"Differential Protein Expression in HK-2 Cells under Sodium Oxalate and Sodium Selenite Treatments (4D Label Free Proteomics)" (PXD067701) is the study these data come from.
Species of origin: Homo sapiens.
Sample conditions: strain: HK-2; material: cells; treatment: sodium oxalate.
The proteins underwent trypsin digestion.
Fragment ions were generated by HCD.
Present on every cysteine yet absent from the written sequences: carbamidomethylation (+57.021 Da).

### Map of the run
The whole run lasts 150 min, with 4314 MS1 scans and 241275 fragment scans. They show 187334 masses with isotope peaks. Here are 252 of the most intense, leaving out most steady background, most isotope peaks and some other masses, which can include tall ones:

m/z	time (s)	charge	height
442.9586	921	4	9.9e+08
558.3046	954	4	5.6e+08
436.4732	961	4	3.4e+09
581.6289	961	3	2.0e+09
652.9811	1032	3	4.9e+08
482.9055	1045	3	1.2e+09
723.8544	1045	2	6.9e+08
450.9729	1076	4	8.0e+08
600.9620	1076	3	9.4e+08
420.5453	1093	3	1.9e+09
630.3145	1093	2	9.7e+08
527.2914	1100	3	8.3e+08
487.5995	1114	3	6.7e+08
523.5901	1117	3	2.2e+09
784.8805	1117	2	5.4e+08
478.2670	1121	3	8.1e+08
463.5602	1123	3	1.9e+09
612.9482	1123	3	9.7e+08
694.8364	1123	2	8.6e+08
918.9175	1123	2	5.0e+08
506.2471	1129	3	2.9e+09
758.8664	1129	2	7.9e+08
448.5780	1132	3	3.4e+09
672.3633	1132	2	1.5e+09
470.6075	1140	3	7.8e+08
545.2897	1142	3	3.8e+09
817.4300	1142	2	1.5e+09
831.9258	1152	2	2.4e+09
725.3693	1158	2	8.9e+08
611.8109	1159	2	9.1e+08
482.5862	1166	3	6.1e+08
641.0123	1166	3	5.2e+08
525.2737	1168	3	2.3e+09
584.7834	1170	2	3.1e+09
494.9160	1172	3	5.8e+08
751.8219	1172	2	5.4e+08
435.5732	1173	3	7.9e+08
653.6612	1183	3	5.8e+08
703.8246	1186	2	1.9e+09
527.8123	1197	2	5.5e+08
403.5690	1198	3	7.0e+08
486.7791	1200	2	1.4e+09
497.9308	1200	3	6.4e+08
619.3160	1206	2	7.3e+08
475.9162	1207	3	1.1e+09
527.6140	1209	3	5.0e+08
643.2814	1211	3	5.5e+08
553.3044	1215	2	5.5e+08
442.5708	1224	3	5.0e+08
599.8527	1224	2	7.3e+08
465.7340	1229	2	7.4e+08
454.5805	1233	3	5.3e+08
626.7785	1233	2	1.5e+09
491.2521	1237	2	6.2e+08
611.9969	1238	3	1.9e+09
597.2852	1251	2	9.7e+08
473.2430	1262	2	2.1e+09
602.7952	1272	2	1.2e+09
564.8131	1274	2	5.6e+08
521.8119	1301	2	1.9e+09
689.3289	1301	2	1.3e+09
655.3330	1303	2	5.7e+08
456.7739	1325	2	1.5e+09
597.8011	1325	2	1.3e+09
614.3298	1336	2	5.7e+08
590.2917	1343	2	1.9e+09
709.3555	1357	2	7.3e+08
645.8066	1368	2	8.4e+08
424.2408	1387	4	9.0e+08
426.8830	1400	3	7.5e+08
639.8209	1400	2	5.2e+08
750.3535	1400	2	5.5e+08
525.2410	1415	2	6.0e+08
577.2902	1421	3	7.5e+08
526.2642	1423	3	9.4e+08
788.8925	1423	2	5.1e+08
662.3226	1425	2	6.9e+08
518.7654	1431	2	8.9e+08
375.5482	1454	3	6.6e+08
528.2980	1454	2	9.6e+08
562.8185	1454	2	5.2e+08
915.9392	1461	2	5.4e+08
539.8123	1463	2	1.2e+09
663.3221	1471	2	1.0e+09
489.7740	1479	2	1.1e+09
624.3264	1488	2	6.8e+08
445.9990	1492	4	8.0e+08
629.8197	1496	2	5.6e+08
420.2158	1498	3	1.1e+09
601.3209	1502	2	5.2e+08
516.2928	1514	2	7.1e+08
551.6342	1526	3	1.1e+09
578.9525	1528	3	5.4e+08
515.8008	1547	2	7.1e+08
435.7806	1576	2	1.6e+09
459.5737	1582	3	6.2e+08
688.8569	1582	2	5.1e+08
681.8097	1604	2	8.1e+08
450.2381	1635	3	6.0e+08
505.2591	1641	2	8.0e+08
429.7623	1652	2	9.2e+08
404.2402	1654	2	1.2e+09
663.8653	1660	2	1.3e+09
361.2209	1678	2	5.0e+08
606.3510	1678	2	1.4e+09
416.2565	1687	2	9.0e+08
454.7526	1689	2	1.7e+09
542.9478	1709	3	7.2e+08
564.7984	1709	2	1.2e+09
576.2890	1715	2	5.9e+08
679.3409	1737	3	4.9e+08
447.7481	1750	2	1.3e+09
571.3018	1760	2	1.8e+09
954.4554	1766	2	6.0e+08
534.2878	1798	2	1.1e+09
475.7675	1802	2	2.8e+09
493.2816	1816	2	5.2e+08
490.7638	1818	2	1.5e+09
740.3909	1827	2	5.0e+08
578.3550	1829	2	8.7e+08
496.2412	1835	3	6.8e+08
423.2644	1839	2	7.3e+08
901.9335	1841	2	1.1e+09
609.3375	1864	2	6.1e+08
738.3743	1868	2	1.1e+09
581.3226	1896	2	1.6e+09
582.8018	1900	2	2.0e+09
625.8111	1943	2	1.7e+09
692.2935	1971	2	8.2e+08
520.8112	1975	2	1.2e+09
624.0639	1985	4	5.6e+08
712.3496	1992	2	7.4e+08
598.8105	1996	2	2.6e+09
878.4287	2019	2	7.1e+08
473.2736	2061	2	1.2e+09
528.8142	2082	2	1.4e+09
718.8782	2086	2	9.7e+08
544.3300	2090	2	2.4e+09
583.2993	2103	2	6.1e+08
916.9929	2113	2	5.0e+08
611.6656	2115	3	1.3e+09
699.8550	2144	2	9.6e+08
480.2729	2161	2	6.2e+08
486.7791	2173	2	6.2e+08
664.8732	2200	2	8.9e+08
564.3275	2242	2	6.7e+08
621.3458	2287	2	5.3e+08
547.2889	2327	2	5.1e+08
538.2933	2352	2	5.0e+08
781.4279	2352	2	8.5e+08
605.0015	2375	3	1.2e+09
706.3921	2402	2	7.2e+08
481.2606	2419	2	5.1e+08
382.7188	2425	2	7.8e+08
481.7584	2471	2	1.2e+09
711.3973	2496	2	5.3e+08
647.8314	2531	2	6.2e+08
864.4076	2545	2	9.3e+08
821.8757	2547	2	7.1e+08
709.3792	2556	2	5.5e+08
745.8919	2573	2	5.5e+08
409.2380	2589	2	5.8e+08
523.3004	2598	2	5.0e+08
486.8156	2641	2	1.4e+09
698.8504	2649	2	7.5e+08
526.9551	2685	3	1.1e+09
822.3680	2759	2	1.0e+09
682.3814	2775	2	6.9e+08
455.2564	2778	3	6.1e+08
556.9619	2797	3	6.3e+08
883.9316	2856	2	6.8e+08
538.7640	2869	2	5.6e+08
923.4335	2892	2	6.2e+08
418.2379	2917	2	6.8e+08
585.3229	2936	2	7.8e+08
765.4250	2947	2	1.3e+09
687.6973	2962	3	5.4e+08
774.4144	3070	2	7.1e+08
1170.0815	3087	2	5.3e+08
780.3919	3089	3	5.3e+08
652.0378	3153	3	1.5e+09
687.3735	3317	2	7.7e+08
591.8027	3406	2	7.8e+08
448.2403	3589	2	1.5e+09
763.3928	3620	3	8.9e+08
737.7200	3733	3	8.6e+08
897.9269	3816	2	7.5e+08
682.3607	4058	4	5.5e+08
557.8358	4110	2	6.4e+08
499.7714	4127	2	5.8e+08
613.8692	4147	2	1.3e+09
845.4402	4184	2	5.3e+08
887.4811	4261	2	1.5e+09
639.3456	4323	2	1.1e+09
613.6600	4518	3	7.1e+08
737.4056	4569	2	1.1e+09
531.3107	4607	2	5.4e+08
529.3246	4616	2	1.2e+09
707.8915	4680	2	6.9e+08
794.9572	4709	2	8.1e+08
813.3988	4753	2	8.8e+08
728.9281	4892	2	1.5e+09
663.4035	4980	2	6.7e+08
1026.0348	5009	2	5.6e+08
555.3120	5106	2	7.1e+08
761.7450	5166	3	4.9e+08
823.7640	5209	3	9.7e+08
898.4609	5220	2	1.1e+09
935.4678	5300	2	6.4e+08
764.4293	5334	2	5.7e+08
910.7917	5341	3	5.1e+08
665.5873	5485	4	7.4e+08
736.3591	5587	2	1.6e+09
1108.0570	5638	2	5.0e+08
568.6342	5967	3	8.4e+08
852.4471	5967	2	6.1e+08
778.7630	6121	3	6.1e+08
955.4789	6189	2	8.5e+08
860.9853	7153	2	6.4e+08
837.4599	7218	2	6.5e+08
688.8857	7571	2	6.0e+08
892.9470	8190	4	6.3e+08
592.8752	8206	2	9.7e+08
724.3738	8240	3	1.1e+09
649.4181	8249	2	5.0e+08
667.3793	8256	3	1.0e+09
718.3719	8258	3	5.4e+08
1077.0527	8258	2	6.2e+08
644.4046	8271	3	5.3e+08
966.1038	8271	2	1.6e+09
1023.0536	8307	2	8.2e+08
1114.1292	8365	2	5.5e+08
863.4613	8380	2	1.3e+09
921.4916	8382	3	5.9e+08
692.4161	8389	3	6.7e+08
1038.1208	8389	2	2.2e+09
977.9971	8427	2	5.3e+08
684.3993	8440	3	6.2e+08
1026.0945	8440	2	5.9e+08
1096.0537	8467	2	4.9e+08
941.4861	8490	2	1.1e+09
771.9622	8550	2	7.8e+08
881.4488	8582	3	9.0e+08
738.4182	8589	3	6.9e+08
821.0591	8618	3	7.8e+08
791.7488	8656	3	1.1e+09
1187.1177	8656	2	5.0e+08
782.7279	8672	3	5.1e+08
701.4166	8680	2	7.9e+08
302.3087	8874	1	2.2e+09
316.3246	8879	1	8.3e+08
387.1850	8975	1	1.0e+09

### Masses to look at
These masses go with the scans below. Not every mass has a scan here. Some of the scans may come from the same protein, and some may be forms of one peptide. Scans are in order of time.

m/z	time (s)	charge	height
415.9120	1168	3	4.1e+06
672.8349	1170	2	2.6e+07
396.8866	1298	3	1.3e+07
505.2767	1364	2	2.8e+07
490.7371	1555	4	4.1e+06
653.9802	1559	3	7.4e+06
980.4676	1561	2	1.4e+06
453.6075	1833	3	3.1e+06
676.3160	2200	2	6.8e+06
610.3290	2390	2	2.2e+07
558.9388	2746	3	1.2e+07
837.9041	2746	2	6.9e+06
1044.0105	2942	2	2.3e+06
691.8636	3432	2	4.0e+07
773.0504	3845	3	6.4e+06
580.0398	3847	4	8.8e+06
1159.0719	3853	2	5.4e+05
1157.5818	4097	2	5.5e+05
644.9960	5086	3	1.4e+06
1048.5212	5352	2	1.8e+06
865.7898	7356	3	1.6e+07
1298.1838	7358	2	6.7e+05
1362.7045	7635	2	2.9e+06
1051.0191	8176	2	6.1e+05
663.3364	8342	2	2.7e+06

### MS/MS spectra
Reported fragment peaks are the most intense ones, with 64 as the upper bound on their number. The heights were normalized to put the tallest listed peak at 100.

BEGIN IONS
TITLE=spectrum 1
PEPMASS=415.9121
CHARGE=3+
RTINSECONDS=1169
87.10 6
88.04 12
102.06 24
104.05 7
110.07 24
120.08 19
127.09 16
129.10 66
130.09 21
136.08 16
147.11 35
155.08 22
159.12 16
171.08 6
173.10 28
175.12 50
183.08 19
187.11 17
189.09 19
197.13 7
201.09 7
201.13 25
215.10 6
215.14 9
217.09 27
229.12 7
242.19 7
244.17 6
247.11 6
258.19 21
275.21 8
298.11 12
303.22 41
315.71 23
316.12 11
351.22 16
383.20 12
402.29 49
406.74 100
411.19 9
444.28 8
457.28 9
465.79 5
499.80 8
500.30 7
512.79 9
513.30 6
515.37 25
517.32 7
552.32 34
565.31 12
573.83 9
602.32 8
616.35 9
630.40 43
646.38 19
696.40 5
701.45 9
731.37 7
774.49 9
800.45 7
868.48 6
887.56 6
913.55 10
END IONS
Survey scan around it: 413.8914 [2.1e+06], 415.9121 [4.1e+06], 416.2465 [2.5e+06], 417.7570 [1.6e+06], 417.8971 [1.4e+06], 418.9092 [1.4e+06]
Labelled peaks: no assignments
Call: unassigned

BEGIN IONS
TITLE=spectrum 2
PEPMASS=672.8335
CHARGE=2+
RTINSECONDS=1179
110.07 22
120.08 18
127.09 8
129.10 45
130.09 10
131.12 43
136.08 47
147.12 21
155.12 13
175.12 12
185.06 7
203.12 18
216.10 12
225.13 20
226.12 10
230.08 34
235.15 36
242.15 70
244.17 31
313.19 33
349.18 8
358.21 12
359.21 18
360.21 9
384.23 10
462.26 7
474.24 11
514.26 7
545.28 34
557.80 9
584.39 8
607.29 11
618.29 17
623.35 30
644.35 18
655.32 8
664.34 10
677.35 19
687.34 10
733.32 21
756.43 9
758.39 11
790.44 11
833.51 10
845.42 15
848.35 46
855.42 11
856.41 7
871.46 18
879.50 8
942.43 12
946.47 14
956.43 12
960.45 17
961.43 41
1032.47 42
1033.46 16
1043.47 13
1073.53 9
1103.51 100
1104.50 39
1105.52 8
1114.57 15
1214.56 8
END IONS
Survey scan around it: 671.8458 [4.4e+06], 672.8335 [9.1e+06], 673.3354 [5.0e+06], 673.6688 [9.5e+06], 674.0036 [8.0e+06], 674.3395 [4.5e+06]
Labelled peaks: 1103.51 is y11 | 242.15 is b2 | 848.35 is y8 | 1032.47 is y10 | 961.43 is y9 | 313.19 is b3 | 733.32 is y7 | 225.13 is b2-NH3 | 618.29 is y6 | 175.12 is y1 | 607.29 is y12-H2O++ | 384.23 is b4 | 360.21 is y4 | 856.41 is b8
Call: LQAALDDEEAGGR - very strong, 99%

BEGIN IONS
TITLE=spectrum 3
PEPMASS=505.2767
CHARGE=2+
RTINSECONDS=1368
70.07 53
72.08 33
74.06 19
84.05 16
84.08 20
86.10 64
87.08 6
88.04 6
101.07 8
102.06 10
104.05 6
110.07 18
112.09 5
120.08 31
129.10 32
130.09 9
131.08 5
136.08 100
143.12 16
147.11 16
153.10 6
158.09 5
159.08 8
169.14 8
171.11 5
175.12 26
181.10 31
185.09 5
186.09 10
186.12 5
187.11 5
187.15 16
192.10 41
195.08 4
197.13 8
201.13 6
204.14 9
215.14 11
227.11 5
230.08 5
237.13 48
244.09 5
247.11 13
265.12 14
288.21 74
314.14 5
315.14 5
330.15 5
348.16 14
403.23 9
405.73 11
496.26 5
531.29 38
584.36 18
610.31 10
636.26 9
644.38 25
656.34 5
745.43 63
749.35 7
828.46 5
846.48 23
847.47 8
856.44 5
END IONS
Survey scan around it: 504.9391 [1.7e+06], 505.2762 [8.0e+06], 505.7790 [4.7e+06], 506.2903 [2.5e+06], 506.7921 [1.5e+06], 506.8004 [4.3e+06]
Labelled peaks: 136.08 is imm. Y | 288.21 is y2 | 86.10 is imm. L/I | 745.43 is y6 | 237.13 is a2 | 531.29 is y4 | 175.12 is y1 | 644.38 is y5 | 846.48 is y7 | 74.06 is imm. T | 187.15 is internal-TI-CO | 84.05 is imm. Q-NH3 | 348.16 is b3-H2O | 265.12 is b2 | 247.11 is b2-H2O | 215.14 is internal-TI | 403.23 is y3 | 101.07 is imm. Q | 197.13 is internal-TI-H2O | 88.04 is imm. D | 244.09 is internal-QD | 112.09 is imm. R-NH3 | 828.46 is y7-H2O | 158.09 is y1-NH3
Call: YTTIQDLR - very strong, 99%

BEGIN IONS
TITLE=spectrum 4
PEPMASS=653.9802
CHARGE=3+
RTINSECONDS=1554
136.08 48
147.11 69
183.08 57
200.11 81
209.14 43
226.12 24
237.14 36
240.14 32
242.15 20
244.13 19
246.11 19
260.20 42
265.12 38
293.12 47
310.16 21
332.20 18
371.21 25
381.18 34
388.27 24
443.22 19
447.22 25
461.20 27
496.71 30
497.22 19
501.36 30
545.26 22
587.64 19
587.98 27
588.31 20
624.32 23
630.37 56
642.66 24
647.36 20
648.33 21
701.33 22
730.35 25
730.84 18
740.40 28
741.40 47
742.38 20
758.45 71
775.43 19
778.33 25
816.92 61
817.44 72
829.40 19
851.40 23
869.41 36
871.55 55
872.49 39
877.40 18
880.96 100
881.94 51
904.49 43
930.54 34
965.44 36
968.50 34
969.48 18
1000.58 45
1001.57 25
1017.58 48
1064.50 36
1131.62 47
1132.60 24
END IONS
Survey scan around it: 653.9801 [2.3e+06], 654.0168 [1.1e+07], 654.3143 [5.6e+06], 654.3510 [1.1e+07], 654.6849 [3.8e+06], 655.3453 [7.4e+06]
Labelled peaks: 147.11 is y1 | 209.14 is a2 | 237.14 is b2 | 869.41 is y7 | 381.18 is b6++ | 968.50 is y8 | 240.14 is y4++ | 496.71 is b8++ | 461.20 is b7++ | 332.20 is y3
Call: HVLCHNCAVEFNFGQK - moderate, 80%

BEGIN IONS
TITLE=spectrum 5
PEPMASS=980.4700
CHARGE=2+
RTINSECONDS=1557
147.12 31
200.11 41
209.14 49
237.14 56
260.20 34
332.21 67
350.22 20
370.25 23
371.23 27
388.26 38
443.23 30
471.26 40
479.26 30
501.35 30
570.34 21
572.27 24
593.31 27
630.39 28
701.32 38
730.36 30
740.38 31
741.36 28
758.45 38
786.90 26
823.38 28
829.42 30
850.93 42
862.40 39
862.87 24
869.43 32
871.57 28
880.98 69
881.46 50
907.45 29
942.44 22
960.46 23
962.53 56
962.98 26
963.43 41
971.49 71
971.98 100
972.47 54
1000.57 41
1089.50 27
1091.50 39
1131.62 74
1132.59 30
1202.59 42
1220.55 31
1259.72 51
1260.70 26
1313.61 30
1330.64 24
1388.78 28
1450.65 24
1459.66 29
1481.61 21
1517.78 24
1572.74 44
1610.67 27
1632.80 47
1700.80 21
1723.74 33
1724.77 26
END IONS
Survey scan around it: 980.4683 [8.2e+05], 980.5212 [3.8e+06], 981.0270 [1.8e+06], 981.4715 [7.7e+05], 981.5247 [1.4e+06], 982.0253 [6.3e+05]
Labelled peaks: 332.21 is b3-H2O | 237.14 is b2 | 209.14 is a2 | 862.40 is y14++ | 1091.50 is b9 | 1723.74 is y14 | 869.43 is y7 | 1220.55 is b10 | 740.38 is y6 | 147.12 is y1 | 479.26 is y4 | 1313.61 is y11 | 1610.67 is y13 | 593.31 is y5 | 1450.65 is y12 | 1481.61 is b12 | 350.22 is b3
Call: HVLCHNCAVEFNFGQK - very strong, 99%

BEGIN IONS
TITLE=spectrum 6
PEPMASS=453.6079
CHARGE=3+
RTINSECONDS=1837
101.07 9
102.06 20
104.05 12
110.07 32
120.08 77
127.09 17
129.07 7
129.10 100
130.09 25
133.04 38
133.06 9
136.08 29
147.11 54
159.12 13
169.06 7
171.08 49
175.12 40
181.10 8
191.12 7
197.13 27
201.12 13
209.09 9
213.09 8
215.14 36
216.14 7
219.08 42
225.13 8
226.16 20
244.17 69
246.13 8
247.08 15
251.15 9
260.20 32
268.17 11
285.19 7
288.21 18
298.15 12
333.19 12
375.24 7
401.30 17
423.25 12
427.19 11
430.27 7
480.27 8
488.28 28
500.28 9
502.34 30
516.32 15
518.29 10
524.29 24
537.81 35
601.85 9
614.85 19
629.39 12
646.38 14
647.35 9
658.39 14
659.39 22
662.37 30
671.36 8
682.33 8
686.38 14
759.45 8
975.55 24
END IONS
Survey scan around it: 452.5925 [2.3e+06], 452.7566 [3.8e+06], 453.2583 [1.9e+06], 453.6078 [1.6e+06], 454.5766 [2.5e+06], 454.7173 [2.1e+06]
Labelled peaks: 129.10 is y1-H2O | 147.11 is y1 | 537.81 is y9++ | 260.20 is y2 | 488.28 is y8++ | 130.09 is y1-NH3 | 975.55 is y8 | 102.06 is imm. E | 614.85 is y10-NH3++ | 646.38 is y5 | 268.17 is b2-NH3 | 518.29 is y4 | 500.28 is y4-H2O | 285.19 is b2
Call: LK[Carbamyl]VSELKEELK - moderate, 80%; else [Carbamyl]-LKVSELKEELK - very weak, 10%
Localization is not certain.

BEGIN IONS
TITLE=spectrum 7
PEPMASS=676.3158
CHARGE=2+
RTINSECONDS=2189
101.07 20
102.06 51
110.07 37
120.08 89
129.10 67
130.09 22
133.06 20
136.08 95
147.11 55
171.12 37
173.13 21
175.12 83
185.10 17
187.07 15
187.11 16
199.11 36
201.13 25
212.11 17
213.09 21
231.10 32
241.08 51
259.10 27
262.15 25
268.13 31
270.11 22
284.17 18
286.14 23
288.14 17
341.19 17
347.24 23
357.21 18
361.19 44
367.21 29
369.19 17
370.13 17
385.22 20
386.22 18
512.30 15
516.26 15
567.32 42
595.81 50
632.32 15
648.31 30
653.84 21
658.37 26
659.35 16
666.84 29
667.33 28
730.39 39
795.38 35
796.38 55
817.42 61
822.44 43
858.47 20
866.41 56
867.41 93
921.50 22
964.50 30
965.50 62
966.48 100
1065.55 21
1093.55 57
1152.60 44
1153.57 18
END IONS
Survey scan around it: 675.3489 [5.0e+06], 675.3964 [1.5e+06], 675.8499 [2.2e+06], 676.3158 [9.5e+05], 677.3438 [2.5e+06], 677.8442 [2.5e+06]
Labelled peaks: 136.08 is imm. Y | 120.08 is imm. F | 129.10 is y1-H2O | 817.42 is y7 | 147.11 is y1 | 241.08 is b2-H2O | 102.06 is a1 | 567.32 is y5 | 730.39 is y6 | 231.10 is a2 | 259.10 is b2 | 347.24 is y3 | 130.09 is y1-NH3 | 284.17 is y5++ | 370.13 is b3-H2O
Call: EEEFSYGYSLK - very strong, 99%

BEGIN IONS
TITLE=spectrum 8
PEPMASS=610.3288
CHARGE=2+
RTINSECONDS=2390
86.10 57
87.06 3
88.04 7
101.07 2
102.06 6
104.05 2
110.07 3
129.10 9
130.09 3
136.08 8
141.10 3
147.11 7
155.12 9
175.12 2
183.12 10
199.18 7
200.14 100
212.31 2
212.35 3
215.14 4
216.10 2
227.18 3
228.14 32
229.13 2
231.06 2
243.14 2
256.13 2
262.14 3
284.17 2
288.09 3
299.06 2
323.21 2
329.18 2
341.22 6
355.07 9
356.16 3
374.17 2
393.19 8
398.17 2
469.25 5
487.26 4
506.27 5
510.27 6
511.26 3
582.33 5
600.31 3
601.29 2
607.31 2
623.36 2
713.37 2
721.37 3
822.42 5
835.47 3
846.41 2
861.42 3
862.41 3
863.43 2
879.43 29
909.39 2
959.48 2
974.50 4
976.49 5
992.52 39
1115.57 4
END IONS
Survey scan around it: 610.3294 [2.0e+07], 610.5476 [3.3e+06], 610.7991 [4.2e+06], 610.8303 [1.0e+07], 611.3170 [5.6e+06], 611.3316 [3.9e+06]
Labelled peaks: 200.14 is a2 | 86.10 is imm. L/I | 992.52 is y9 | 228.14 is b2 | 879.43 is y8 | 129.10 is y1-H2O | 393.19 is y3 | 199.18 is internal-IL-CO | 147.11 is y1 | 88.04 is imm. D | 341.22 is b3 | 822.42 is y7 | 506.27 is y4 | 974.50 is y9-H2O | 215.14 is internal-TI | 721.37 is y6 | 262.14 is y2 | 227.18 is internal-IL | 862.41 is y8-NH3 | 130.09 is y1-NH3 | 87.06 is a1 | 861.42 is y8-H2O | 374.17 is internal-GTNT | 323.21 is b3-H2O | 104.05 is imm. M | 607.31 is y5 | 216.10 is internal-TN | 329.18 is internal-NTI
Call: NILGTNTIMDK - very strong, 99%

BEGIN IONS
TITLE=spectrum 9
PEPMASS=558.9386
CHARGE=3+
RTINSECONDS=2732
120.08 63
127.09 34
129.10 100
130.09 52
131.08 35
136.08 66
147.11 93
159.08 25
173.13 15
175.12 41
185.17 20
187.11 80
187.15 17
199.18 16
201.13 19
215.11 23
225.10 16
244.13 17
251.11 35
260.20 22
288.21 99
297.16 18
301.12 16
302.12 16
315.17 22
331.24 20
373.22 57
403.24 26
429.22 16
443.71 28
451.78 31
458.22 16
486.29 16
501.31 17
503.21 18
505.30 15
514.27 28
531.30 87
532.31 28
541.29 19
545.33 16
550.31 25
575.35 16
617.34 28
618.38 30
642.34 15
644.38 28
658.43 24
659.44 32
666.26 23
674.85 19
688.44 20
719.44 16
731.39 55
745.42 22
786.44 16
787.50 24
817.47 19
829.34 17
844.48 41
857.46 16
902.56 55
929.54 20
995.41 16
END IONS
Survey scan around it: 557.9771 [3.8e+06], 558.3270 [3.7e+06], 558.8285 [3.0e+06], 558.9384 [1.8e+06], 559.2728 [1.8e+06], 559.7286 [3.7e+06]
Against scan 3, the neutral mass is about 665.26 Da heavier. Recurring here: that scan's y1, y2, y4 and y5.
Labelled peaks: 288.21 is y2 | 531.30 is y4 | 136.08 is imm. Y | 373.22 is y6++ | 175.12 is y1 | 251.11 is a2 | 644.38 is y5 | 514.27 is y4-NH3 | 666.26 is b5
Call: DYSHYYTTIQDLR - very strong, 99%

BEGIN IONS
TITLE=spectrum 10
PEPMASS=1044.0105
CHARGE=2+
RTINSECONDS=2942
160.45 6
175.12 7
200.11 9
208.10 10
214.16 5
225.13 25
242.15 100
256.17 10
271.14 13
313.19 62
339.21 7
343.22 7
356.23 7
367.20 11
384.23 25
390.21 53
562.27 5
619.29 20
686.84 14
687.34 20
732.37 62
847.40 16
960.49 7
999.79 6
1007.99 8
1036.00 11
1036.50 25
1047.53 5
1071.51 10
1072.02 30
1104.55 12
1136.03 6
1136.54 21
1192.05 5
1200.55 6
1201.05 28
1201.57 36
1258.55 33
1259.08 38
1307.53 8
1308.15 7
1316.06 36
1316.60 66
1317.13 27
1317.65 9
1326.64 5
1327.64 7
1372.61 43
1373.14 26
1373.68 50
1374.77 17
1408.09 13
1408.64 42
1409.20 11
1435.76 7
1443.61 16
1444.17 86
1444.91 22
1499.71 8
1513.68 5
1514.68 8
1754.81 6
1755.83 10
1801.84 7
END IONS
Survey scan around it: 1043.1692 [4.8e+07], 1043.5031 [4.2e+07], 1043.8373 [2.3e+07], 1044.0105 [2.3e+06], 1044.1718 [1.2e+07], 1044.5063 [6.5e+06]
Labelled peaks: 732.37 is y8 | 390.21 is y4 | 1201.57 is y13-NH3 | 687.34 is y15++ M+1 | 619.29 is y7 | 847.40 is y9 | 686.84 is y15++ | 1104.55 is y12 | 175.12 is y1 | 960.49 is y10 | 562.27 is y6 | 1047.53 is y11
Call: GGRPAM[Oxidation]EPGNGSLDLGGDSAGR - strong, 85%

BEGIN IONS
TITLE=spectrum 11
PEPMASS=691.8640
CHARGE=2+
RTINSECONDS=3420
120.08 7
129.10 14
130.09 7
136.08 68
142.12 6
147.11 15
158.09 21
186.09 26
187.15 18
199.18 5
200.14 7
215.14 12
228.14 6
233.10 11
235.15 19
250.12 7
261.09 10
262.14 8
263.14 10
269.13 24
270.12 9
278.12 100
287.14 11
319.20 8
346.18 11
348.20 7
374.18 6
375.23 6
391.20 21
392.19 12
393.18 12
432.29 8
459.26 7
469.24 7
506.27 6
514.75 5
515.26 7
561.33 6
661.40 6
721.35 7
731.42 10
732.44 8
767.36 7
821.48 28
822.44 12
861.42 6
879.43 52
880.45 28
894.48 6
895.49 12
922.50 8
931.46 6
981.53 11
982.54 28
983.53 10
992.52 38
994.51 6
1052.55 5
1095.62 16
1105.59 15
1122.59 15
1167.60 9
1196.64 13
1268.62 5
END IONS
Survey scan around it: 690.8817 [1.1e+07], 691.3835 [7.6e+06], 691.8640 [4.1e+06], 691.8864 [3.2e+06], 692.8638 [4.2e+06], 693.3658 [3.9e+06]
Against scan 8, this peptide measures about 163.07 Da heavier. Shared peaks include that scan's y1, y2, y3, y4, y8 and y9. Moved by the same mass: scan 8's b2 to 391.20 (b3 here).
Labelled peaks: 278.12 is b2 | 136.08 is imm. Y | 879.43 is y8 | 992.52 is y9 | 391.20 is b3 | 187.15 is internal-TI-CO | 147.11 is y1 | 1105.59 is y10 | 129.10 is y1-H2O | 215.14 is internal-TI | 393.18 is y3 | 346.18 is internal-TIM | 261.09 is b2-NH3 | 262.14 is y2 | 130.09 is y1-NH3 | 250.12 is a2 | 506.27 is y4 | 374.18 is b3-NH3 | 861.42 is y8-H2O
Call: YNILGTNTIMDK - very strong, 99%

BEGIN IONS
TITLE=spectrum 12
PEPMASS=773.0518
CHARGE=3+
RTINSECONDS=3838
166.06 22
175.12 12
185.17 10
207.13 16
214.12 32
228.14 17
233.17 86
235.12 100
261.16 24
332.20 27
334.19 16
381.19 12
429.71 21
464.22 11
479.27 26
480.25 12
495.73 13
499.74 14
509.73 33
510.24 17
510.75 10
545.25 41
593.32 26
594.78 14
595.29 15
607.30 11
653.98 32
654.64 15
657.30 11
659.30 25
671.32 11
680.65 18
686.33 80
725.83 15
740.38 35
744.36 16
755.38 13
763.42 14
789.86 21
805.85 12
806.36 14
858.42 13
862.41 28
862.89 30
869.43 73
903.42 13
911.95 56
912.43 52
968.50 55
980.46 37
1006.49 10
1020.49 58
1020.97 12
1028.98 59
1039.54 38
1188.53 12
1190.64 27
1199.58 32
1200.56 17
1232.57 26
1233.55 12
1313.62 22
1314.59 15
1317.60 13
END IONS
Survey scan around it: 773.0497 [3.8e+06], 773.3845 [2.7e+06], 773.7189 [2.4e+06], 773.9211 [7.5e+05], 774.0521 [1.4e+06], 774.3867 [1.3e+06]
Compared with scan 5, the neutral mass is about 357.21 Da heavier. Shared peaks include scan 5's y4, y5, y6, y7 and y11.
Labelled peaks: 233.17 is a2 | 686.33 is y17+++ | 869.43 is y7 | 1028.98 is y17++ | 1020.49 is y17-NH3++ | 968.50 is y8 | 1039.54 is y9 | 980.46 is y16++ | 740.38 is y6 | 1199.58 is y10 | 862.89 is b14++ | 332.20 is y3 | 593.32 is y5 | 479.27 is y4 | 261.16 is b2 | 1313.62 is y11 | 334.19 is internal-PHV | 725.83 is y12++ | 903.42 is y15-NH3++ | 805.85 is y13++ | 657.30 is y11++
Call: LFPHVLCHNCAVEFNFGQK - very strong, 99%

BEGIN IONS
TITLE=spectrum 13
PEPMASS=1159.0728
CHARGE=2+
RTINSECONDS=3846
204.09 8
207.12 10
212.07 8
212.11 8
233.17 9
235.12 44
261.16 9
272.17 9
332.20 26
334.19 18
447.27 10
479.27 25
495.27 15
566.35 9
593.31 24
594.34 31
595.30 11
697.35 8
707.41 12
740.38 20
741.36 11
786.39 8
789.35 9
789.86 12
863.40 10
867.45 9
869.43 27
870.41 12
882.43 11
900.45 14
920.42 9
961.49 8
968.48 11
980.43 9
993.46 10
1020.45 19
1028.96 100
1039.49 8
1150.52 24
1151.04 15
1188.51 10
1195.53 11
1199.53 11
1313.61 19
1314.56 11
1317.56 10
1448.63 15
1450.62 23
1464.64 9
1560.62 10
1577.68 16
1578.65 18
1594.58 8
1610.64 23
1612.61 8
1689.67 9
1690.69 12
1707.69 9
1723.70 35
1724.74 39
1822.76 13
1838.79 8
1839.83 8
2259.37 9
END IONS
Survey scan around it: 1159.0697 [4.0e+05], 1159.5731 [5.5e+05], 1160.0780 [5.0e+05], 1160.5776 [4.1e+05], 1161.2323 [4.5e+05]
The same neutral mass as scan 12, in a different charge state and at about the same time. Shared peaks include that scan's y3, y4, y5, y6, y7, y8, y11 and y17++.
Labelled peaks: 1028.96 is y17++ | 594.34 is b5 | 869.43 is y7 | 332.20 is y3 | 479.27 is y4 | 1150.52 is parent-NH3++ | 593.31 is y5 | 740.38 is y6 | 1020.45 is y17-NH3++ | 1313.61 is y11 | 334.19 is internal-PHV | 495.27 is b4 | 968.48 is y8 | 993.46 is b16++ | 566.35 is a5 | 261.16 is b2 | 867.45 is b7 | 233.17 is a2
Call: LFPHVLCHNCAVEFNFGQK - very strong, 99%

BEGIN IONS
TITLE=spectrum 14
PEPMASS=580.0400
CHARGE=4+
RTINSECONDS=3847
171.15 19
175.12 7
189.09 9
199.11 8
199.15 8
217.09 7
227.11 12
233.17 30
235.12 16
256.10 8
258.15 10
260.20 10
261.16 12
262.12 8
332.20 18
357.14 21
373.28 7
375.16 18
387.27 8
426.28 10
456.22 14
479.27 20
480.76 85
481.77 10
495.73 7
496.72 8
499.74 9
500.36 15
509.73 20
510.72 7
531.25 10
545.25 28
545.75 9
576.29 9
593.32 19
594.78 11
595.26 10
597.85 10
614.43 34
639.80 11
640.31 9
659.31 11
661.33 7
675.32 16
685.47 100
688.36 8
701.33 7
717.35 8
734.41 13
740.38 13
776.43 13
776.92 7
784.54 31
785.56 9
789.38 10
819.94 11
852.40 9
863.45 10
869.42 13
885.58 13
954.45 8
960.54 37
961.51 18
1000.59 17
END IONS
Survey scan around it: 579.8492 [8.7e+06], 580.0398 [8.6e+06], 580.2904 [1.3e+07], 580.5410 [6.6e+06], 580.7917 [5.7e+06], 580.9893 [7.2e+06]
Same neutral mass as scan 13, at another charge and at about the same time. The peaks in common include scan 13's b2, y3, y4, y5, y6 and y7.
Labelled peaks: 233.17 is a2 | 479.27 is y4 | 593.32 is y5 | 332.20 is y3 | 675.32 is b11++ | 869.42 is y7 | 740.38 is y6 | 261.16 is b2 | 639.80 is b10++ | 258.15 is y2-NH3 | 789.38 is b13++ | 576.29 is y5-NH3 | 852.40 is y7-NH3
Call: LFPHVLCHNCAVEFNFGQK - strong, 90%

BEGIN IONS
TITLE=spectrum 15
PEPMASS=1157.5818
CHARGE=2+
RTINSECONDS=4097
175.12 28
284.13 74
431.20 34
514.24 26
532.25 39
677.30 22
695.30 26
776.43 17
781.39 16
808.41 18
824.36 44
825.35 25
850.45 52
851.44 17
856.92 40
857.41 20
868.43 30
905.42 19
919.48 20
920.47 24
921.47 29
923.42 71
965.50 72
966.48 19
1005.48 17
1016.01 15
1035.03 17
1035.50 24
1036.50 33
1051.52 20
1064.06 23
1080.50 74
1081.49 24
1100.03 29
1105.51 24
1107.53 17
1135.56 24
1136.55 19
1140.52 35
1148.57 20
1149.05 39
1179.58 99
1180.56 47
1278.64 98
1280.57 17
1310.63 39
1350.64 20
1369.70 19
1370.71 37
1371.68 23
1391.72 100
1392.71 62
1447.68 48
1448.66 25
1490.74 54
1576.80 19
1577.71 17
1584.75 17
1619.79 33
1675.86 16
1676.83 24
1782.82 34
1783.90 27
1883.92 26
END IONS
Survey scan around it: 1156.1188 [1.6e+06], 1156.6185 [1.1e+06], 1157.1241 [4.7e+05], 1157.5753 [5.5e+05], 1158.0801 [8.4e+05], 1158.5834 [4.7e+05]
Labelled peaks: 1391.72 is y13 | 1278.64 is y12 | 284.13 is b3 | 923.42 is b8 | 1490.74 is y14 | 1149.05 is parent-NH3++ | 532.25 is b5 | 431.20 is b4 | 1619.79 is y15 | 1036.50 is b9 | 1100.03 is y20++ | 695.30 is b6 | 1883.92 is y17 | 1135.56 is b10 | 677.30 is b6-H2O | 1051.52 is y19++ | 1148.57 is parent-H2O++ | 905.42 is b8-H2O | 1016.01 is y18++
Call: DPAFTYEVIVVDDGSKDQTSK - strong, 90%

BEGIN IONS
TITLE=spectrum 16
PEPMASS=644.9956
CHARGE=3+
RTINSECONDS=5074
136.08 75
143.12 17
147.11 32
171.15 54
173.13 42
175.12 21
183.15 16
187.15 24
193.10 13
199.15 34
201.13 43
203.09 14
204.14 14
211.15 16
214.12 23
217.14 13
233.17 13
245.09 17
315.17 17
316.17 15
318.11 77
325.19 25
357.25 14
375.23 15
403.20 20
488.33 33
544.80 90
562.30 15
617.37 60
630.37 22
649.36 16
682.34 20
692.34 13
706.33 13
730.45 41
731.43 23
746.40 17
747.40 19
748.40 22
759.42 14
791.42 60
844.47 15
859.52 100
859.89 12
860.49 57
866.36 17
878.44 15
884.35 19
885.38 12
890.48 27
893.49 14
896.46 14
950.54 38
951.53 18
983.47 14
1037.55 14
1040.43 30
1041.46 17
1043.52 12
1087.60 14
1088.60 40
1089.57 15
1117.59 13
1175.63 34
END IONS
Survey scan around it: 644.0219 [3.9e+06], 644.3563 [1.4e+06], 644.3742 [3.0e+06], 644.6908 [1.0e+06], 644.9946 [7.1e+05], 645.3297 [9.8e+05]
Labelled peaks: 136.08 is imm. Y | 617.37 is y5 | 730.45 is y6 | 950.54 is y8 | 1040.43 is b10 | 175.12 is y1 | 884.35 is b8 | 866.36 is b8-H2O | 375.23 is y3 | 893.49 is y7
Call: SGEHWAESVGYLEISLR - strong, 85%

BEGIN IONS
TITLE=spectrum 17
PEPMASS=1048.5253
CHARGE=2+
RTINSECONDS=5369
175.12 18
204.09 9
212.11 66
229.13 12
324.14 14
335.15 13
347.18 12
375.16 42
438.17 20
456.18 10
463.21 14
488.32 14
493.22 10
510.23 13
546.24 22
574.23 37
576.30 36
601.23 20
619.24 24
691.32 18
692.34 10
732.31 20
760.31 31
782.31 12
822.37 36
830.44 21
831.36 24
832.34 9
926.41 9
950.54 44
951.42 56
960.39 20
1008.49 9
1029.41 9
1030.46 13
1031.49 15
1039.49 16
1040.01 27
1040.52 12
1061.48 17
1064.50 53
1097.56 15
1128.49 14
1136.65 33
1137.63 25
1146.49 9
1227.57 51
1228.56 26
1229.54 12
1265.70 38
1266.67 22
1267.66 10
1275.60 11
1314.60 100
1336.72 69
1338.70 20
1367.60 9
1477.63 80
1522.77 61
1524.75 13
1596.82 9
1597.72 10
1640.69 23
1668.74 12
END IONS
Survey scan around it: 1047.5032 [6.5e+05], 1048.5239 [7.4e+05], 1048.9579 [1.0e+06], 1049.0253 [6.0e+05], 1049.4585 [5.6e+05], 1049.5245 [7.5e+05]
Labelled peaks: 1336.72 is y12 | 950.54 is y8 | 1265.70 is y11 | 574.23 is b5 | 1136.65 is y10 | 760.31 is b6 | 1040.01 is parent-NH3++ | 831.36 is b7 | 830.44 is y14++ | 960.39 is b8 | 732.31 is a6 | 175.12 is y1 | 1039.49 is parent-H2O++ | 488.32 is y4 | 1128.49 is b10-H2O | 1029.41 is b9-H2O | 1146.49 is b10
Call: YSGEHWAESVGYLEISLR - strong, 90%
Probably mixed in: EDPNYYSYLEMDLQCR, 2+, precursor 1048.45. Ions: 335.15 is y2 | 456.18 is b4 | 463.21 is y3 | 576.30 is y4 | 619.24 is b5 | 782.31 is b6 | 822.37 is y6 | 1064.50 is y8 | 1314.60 is y10

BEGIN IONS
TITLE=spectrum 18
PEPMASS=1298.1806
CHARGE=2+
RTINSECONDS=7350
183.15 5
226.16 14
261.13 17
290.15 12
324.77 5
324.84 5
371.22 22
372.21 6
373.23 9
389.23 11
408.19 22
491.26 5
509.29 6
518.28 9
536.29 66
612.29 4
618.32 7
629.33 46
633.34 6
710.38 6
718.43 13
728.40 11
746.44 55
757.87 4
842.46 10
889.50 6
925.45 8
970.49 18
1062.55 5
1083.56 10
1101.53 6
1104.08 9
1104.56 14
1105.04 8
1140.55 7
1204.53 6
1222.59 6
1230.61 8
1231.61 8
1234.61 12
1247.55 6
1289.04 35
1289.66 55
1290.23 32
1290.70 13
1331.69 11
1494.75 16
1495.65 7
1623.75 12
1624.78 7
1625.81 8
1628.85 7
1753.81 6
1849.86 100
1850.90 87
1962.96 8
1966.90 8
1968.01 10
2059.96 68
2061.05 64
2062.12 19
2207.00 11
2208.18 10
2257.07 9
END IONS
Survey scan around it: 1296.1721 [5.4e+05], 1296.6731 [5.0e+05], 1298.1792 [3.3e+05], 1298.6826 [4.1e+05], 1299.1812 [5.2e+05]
Labelled peaks: 1850.90 is b15-NH3 | 536.29 is b4 | 1289.66 is parent-NH3++ | 746.44 is b6 | 629.33 is y5 | 408.19 is internal-PYF | 970.49 is y8 | 1494.75 is y12 | 226.16 is b2 | 718.43 is a6 | 728.40 is y6 | 1331.69 is y11 | 1083.56 is y9 | 518.28 is b4-H2O | 1625.81 is b13 | 925.45 is y15++ | 1962.96 is y16 | 618.32 is internal-PYFPI | 633.34 is b5 | 710.38 is y6-H2O | 612.29 is y5-NH3
Call: KPYFPIPEEYTFIQNVPLEDR - very strong, 98%

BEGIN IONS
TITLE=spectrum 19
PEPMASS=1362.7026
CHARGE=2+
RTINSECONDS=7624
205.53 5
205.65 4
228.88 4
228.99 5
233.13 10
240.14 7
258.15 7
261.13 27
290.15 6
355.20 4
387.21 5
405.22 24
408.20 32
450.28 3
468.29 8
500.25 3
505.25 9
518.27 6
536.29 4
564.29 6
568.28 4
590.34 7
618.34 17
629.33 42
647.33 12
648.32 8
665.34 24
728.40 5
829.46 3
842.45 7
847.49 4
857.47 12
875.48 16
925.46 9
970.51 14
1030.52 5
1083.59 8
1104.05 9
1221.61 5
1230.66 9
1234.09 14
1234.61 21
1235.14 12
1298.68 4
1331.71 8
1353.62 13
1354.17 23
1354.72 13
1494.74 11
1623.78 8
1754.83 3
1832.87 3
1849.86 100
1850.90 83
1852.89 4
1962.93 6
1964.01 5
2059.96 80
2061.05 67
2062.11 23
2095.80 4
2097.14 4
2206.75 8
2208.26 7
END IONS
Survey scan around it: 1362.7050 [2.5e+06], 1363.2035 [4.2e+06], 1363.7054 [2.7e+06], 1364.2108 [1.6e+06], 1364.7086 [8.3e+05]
Compared with scan 18, the neutral mass is about 129.04 Da heavier. Shared peaks include scan 18's y5, y6, y8, y11 and y15++. Shifted by that mass: scan 18's b2 to 355.20 (b3 here), b4 to 665.34 (b5 here), b6 to 875.48 (b7 here).
Labelled peaks: 629.33 is y5 | 408.20 is internal-PYF | 665.34 is b5 | 1354.17 is parent-NH3++ | 618.34 is internal-PYFPI | 875.48 is b7 | 970.51 is y8 | 647.33 is b5-H2O | 857.47 is b7-H2O | 1494.74 is b12 | 1230.66 is y10 | 925.46 is y15++ | 505.25 is internal-PYFP | 1104.05 is y18++ | 1083.59 is y9 | 1331.71 is y11 | 1623.78 is b13-H2O | 648.32 is b5-NH3 | 258.15 is b2 | 842.45 is y7 | 240.14 is b2-H2O | 518.27 is b4 | 290.15 is y2 | 728.40 is y6 | 1030.52 is y17++ | 355.20 is b3 | 536.29 is internal-KPYF | 847.49 is a7 | 1832.87 is y15-NH3 | 500.25 is b4-H2O
Call: EKPYFPIPEEYTFIQNVPLEDR - very strong, 99%

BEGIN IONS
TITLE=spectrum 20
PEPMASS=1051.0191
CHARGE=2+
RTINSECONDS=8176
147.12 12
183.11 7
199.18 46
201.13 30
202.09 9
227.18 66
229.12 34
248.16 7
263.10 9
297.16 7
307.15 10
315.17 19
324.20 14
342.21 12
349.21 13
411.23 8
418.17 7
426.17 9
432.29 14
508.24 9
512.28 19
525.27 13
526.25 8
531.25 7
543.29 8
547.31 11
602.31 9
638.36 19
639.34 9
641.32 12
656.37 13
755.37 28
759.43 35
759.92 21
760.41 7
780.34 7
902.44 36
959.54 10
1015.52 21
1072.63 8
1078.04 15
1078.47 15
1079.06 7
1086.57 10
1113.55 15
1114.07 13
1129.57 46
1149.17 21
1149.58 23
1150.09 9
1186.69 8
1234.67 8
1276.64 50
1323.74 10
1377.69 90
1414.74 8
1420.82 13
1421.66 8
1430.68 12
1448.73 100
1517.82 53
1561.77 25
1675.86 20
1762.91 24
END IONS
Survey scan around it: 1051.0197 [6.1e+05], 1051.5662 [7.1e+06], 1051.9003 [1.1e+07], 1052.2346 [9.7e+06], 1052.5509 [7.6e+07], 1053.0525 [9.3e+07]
Labelled peaks: 1675.86 is y14 | 147.12 is y1 | 307.15 is y2 | 263.10 is b2 | 426.17 is b3 | 418.17 is y3-H2O
Call: DFYLSIADHYVEVLECK - strong, 90%

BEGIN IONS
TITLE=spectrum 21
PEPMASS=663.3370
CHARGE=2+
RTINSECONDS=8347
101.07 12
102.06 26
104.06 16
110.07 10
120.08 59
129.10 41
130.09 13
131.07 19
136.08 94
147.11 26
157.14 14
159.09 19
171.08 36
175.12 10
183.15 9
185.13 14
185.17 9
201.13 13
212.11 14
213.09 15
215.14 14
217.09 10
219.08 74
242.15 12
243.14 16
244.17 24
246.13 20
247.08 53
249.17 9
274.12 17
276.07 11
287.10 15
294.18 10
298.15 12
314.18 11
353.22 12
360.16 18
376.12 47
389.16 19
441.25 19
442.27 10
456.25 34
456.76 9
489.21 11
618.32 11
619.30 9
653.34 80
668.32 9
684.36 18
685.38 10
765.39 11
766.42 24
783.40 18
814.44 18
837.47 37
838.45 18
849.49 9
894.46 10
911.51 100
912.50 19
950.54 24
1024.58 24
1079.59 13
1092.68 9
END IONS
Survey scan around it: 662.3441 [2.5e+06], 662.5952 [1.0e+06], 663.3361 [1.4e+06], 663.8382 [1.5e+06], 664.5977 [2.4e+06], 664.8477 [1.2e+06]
Labelled peaks: 653.34 is y5 | 219.08 is a2 | 120.08 is imm. F | 247.08 is b2 | 376.12 is b3 | 129.10 is y1-H2O | 837.47 is y7 | 102.06 is imm. E | 766.42 is y6 | 950.54 is y8 | 441.25 is y3 | 104.06 is imm. M | 130.09 is y1-NH3 | 1079.59 is y9 | 489.21 is b4 | 314.18 is internal-ELA | 294.18 is y2
Call: DMELALPDFFK - very strong, 99%

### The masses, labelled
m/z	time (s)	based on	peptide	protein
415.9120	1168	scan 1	not assigned	-
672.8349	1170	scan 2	LQAALDDEEAGGR	HNRNPU
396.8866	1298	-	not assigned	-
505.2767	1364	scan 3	YTTIQDLR	KRT19 (or a close relative)
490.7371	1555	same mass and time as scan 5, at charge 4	HVLCHNCAVEFNFGQK	HNRNPU
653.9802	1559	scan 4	HVLCHNCAVEFNFGQK (uncertain)	HNRNPU, if the peptide is right
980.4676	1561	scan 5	HVLCHNCAVEFNFGQK	HNRNPU
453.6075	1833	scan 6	LK[Carbamyl]VSELKEELK (site uncertain)	HNRNPU
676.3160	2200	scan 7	EEEFSYGYSLK	HNRNPU
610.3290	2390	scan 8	NILGTNTIMDK	HNRNPU
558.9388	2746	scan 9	DYSHYYTTIQDLR	KRT19 (or a close relative)
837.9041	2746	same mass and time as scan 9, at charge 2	DYSHYYTTIQDLR	KRT19 (or a close relative)
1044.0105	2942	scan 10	GGRPAM[Oxidation]EPGNGSLDLGGDSAGR	HNRNPU
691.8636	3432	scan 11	YNILGTNTIMDK	HNRNPU
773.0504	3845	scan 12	LFPHVLCHNCAVEFNFGQK	HNRNPU
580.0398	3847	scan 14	LFPHVLCHNCAVEFNFGQK	HNRNPU
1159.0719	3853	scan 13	LFPHVLCHNCAVEFNFGQK	HNRNPU
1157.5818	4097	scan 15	DPAFTYEVIVVDDGSKDQTSK	ALG5
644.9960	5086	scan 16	SGEHWAESVGYLEISLR	CRTAP
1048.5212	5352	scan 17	YSGEHWAESVGYLEISLR	CRTAP
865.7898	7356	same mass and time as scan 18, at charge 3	KPYFPIPEEYTFIQNVPLEDR	HNRNPU
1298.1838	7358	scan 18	KPYFPIPEEYTFIQNVPLEDR	HNRNPU
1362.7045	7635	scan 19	EKPYFPIPEEYTFIQNVPLEDR	HNRNPU
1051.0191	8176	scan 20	DFYLSIADHYVEVLECK	CRTAP
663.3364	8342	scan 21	DMELALPDFFK	CRTAP

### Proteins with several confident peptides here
- Scans 2, 5, 6, 7, 8, 10, 11, 12, 13, 14, 18 and 19: 10 peptides of Heterogeneous nuclear ribonucleoprotein U (HNRNPU, Q00839). These scans cover residues 11-21, 38-69, 374-384, 444-484 and 525-536 of its 825 residues. Scan 4 may belong here too.
- Scans 3 and 9: 2 peptides of Keratin, type I cytoskeletal 19 (KRT19, P08727). These scans cover residues 126-138 of its 400 residues.
- Scans 16, 17, 20 and 21: 4 peptides of Cartilage-associated protein (CRTAP, O75718). These scans cover residues 55-72, 228-238 and 258-274 of its 401 residues.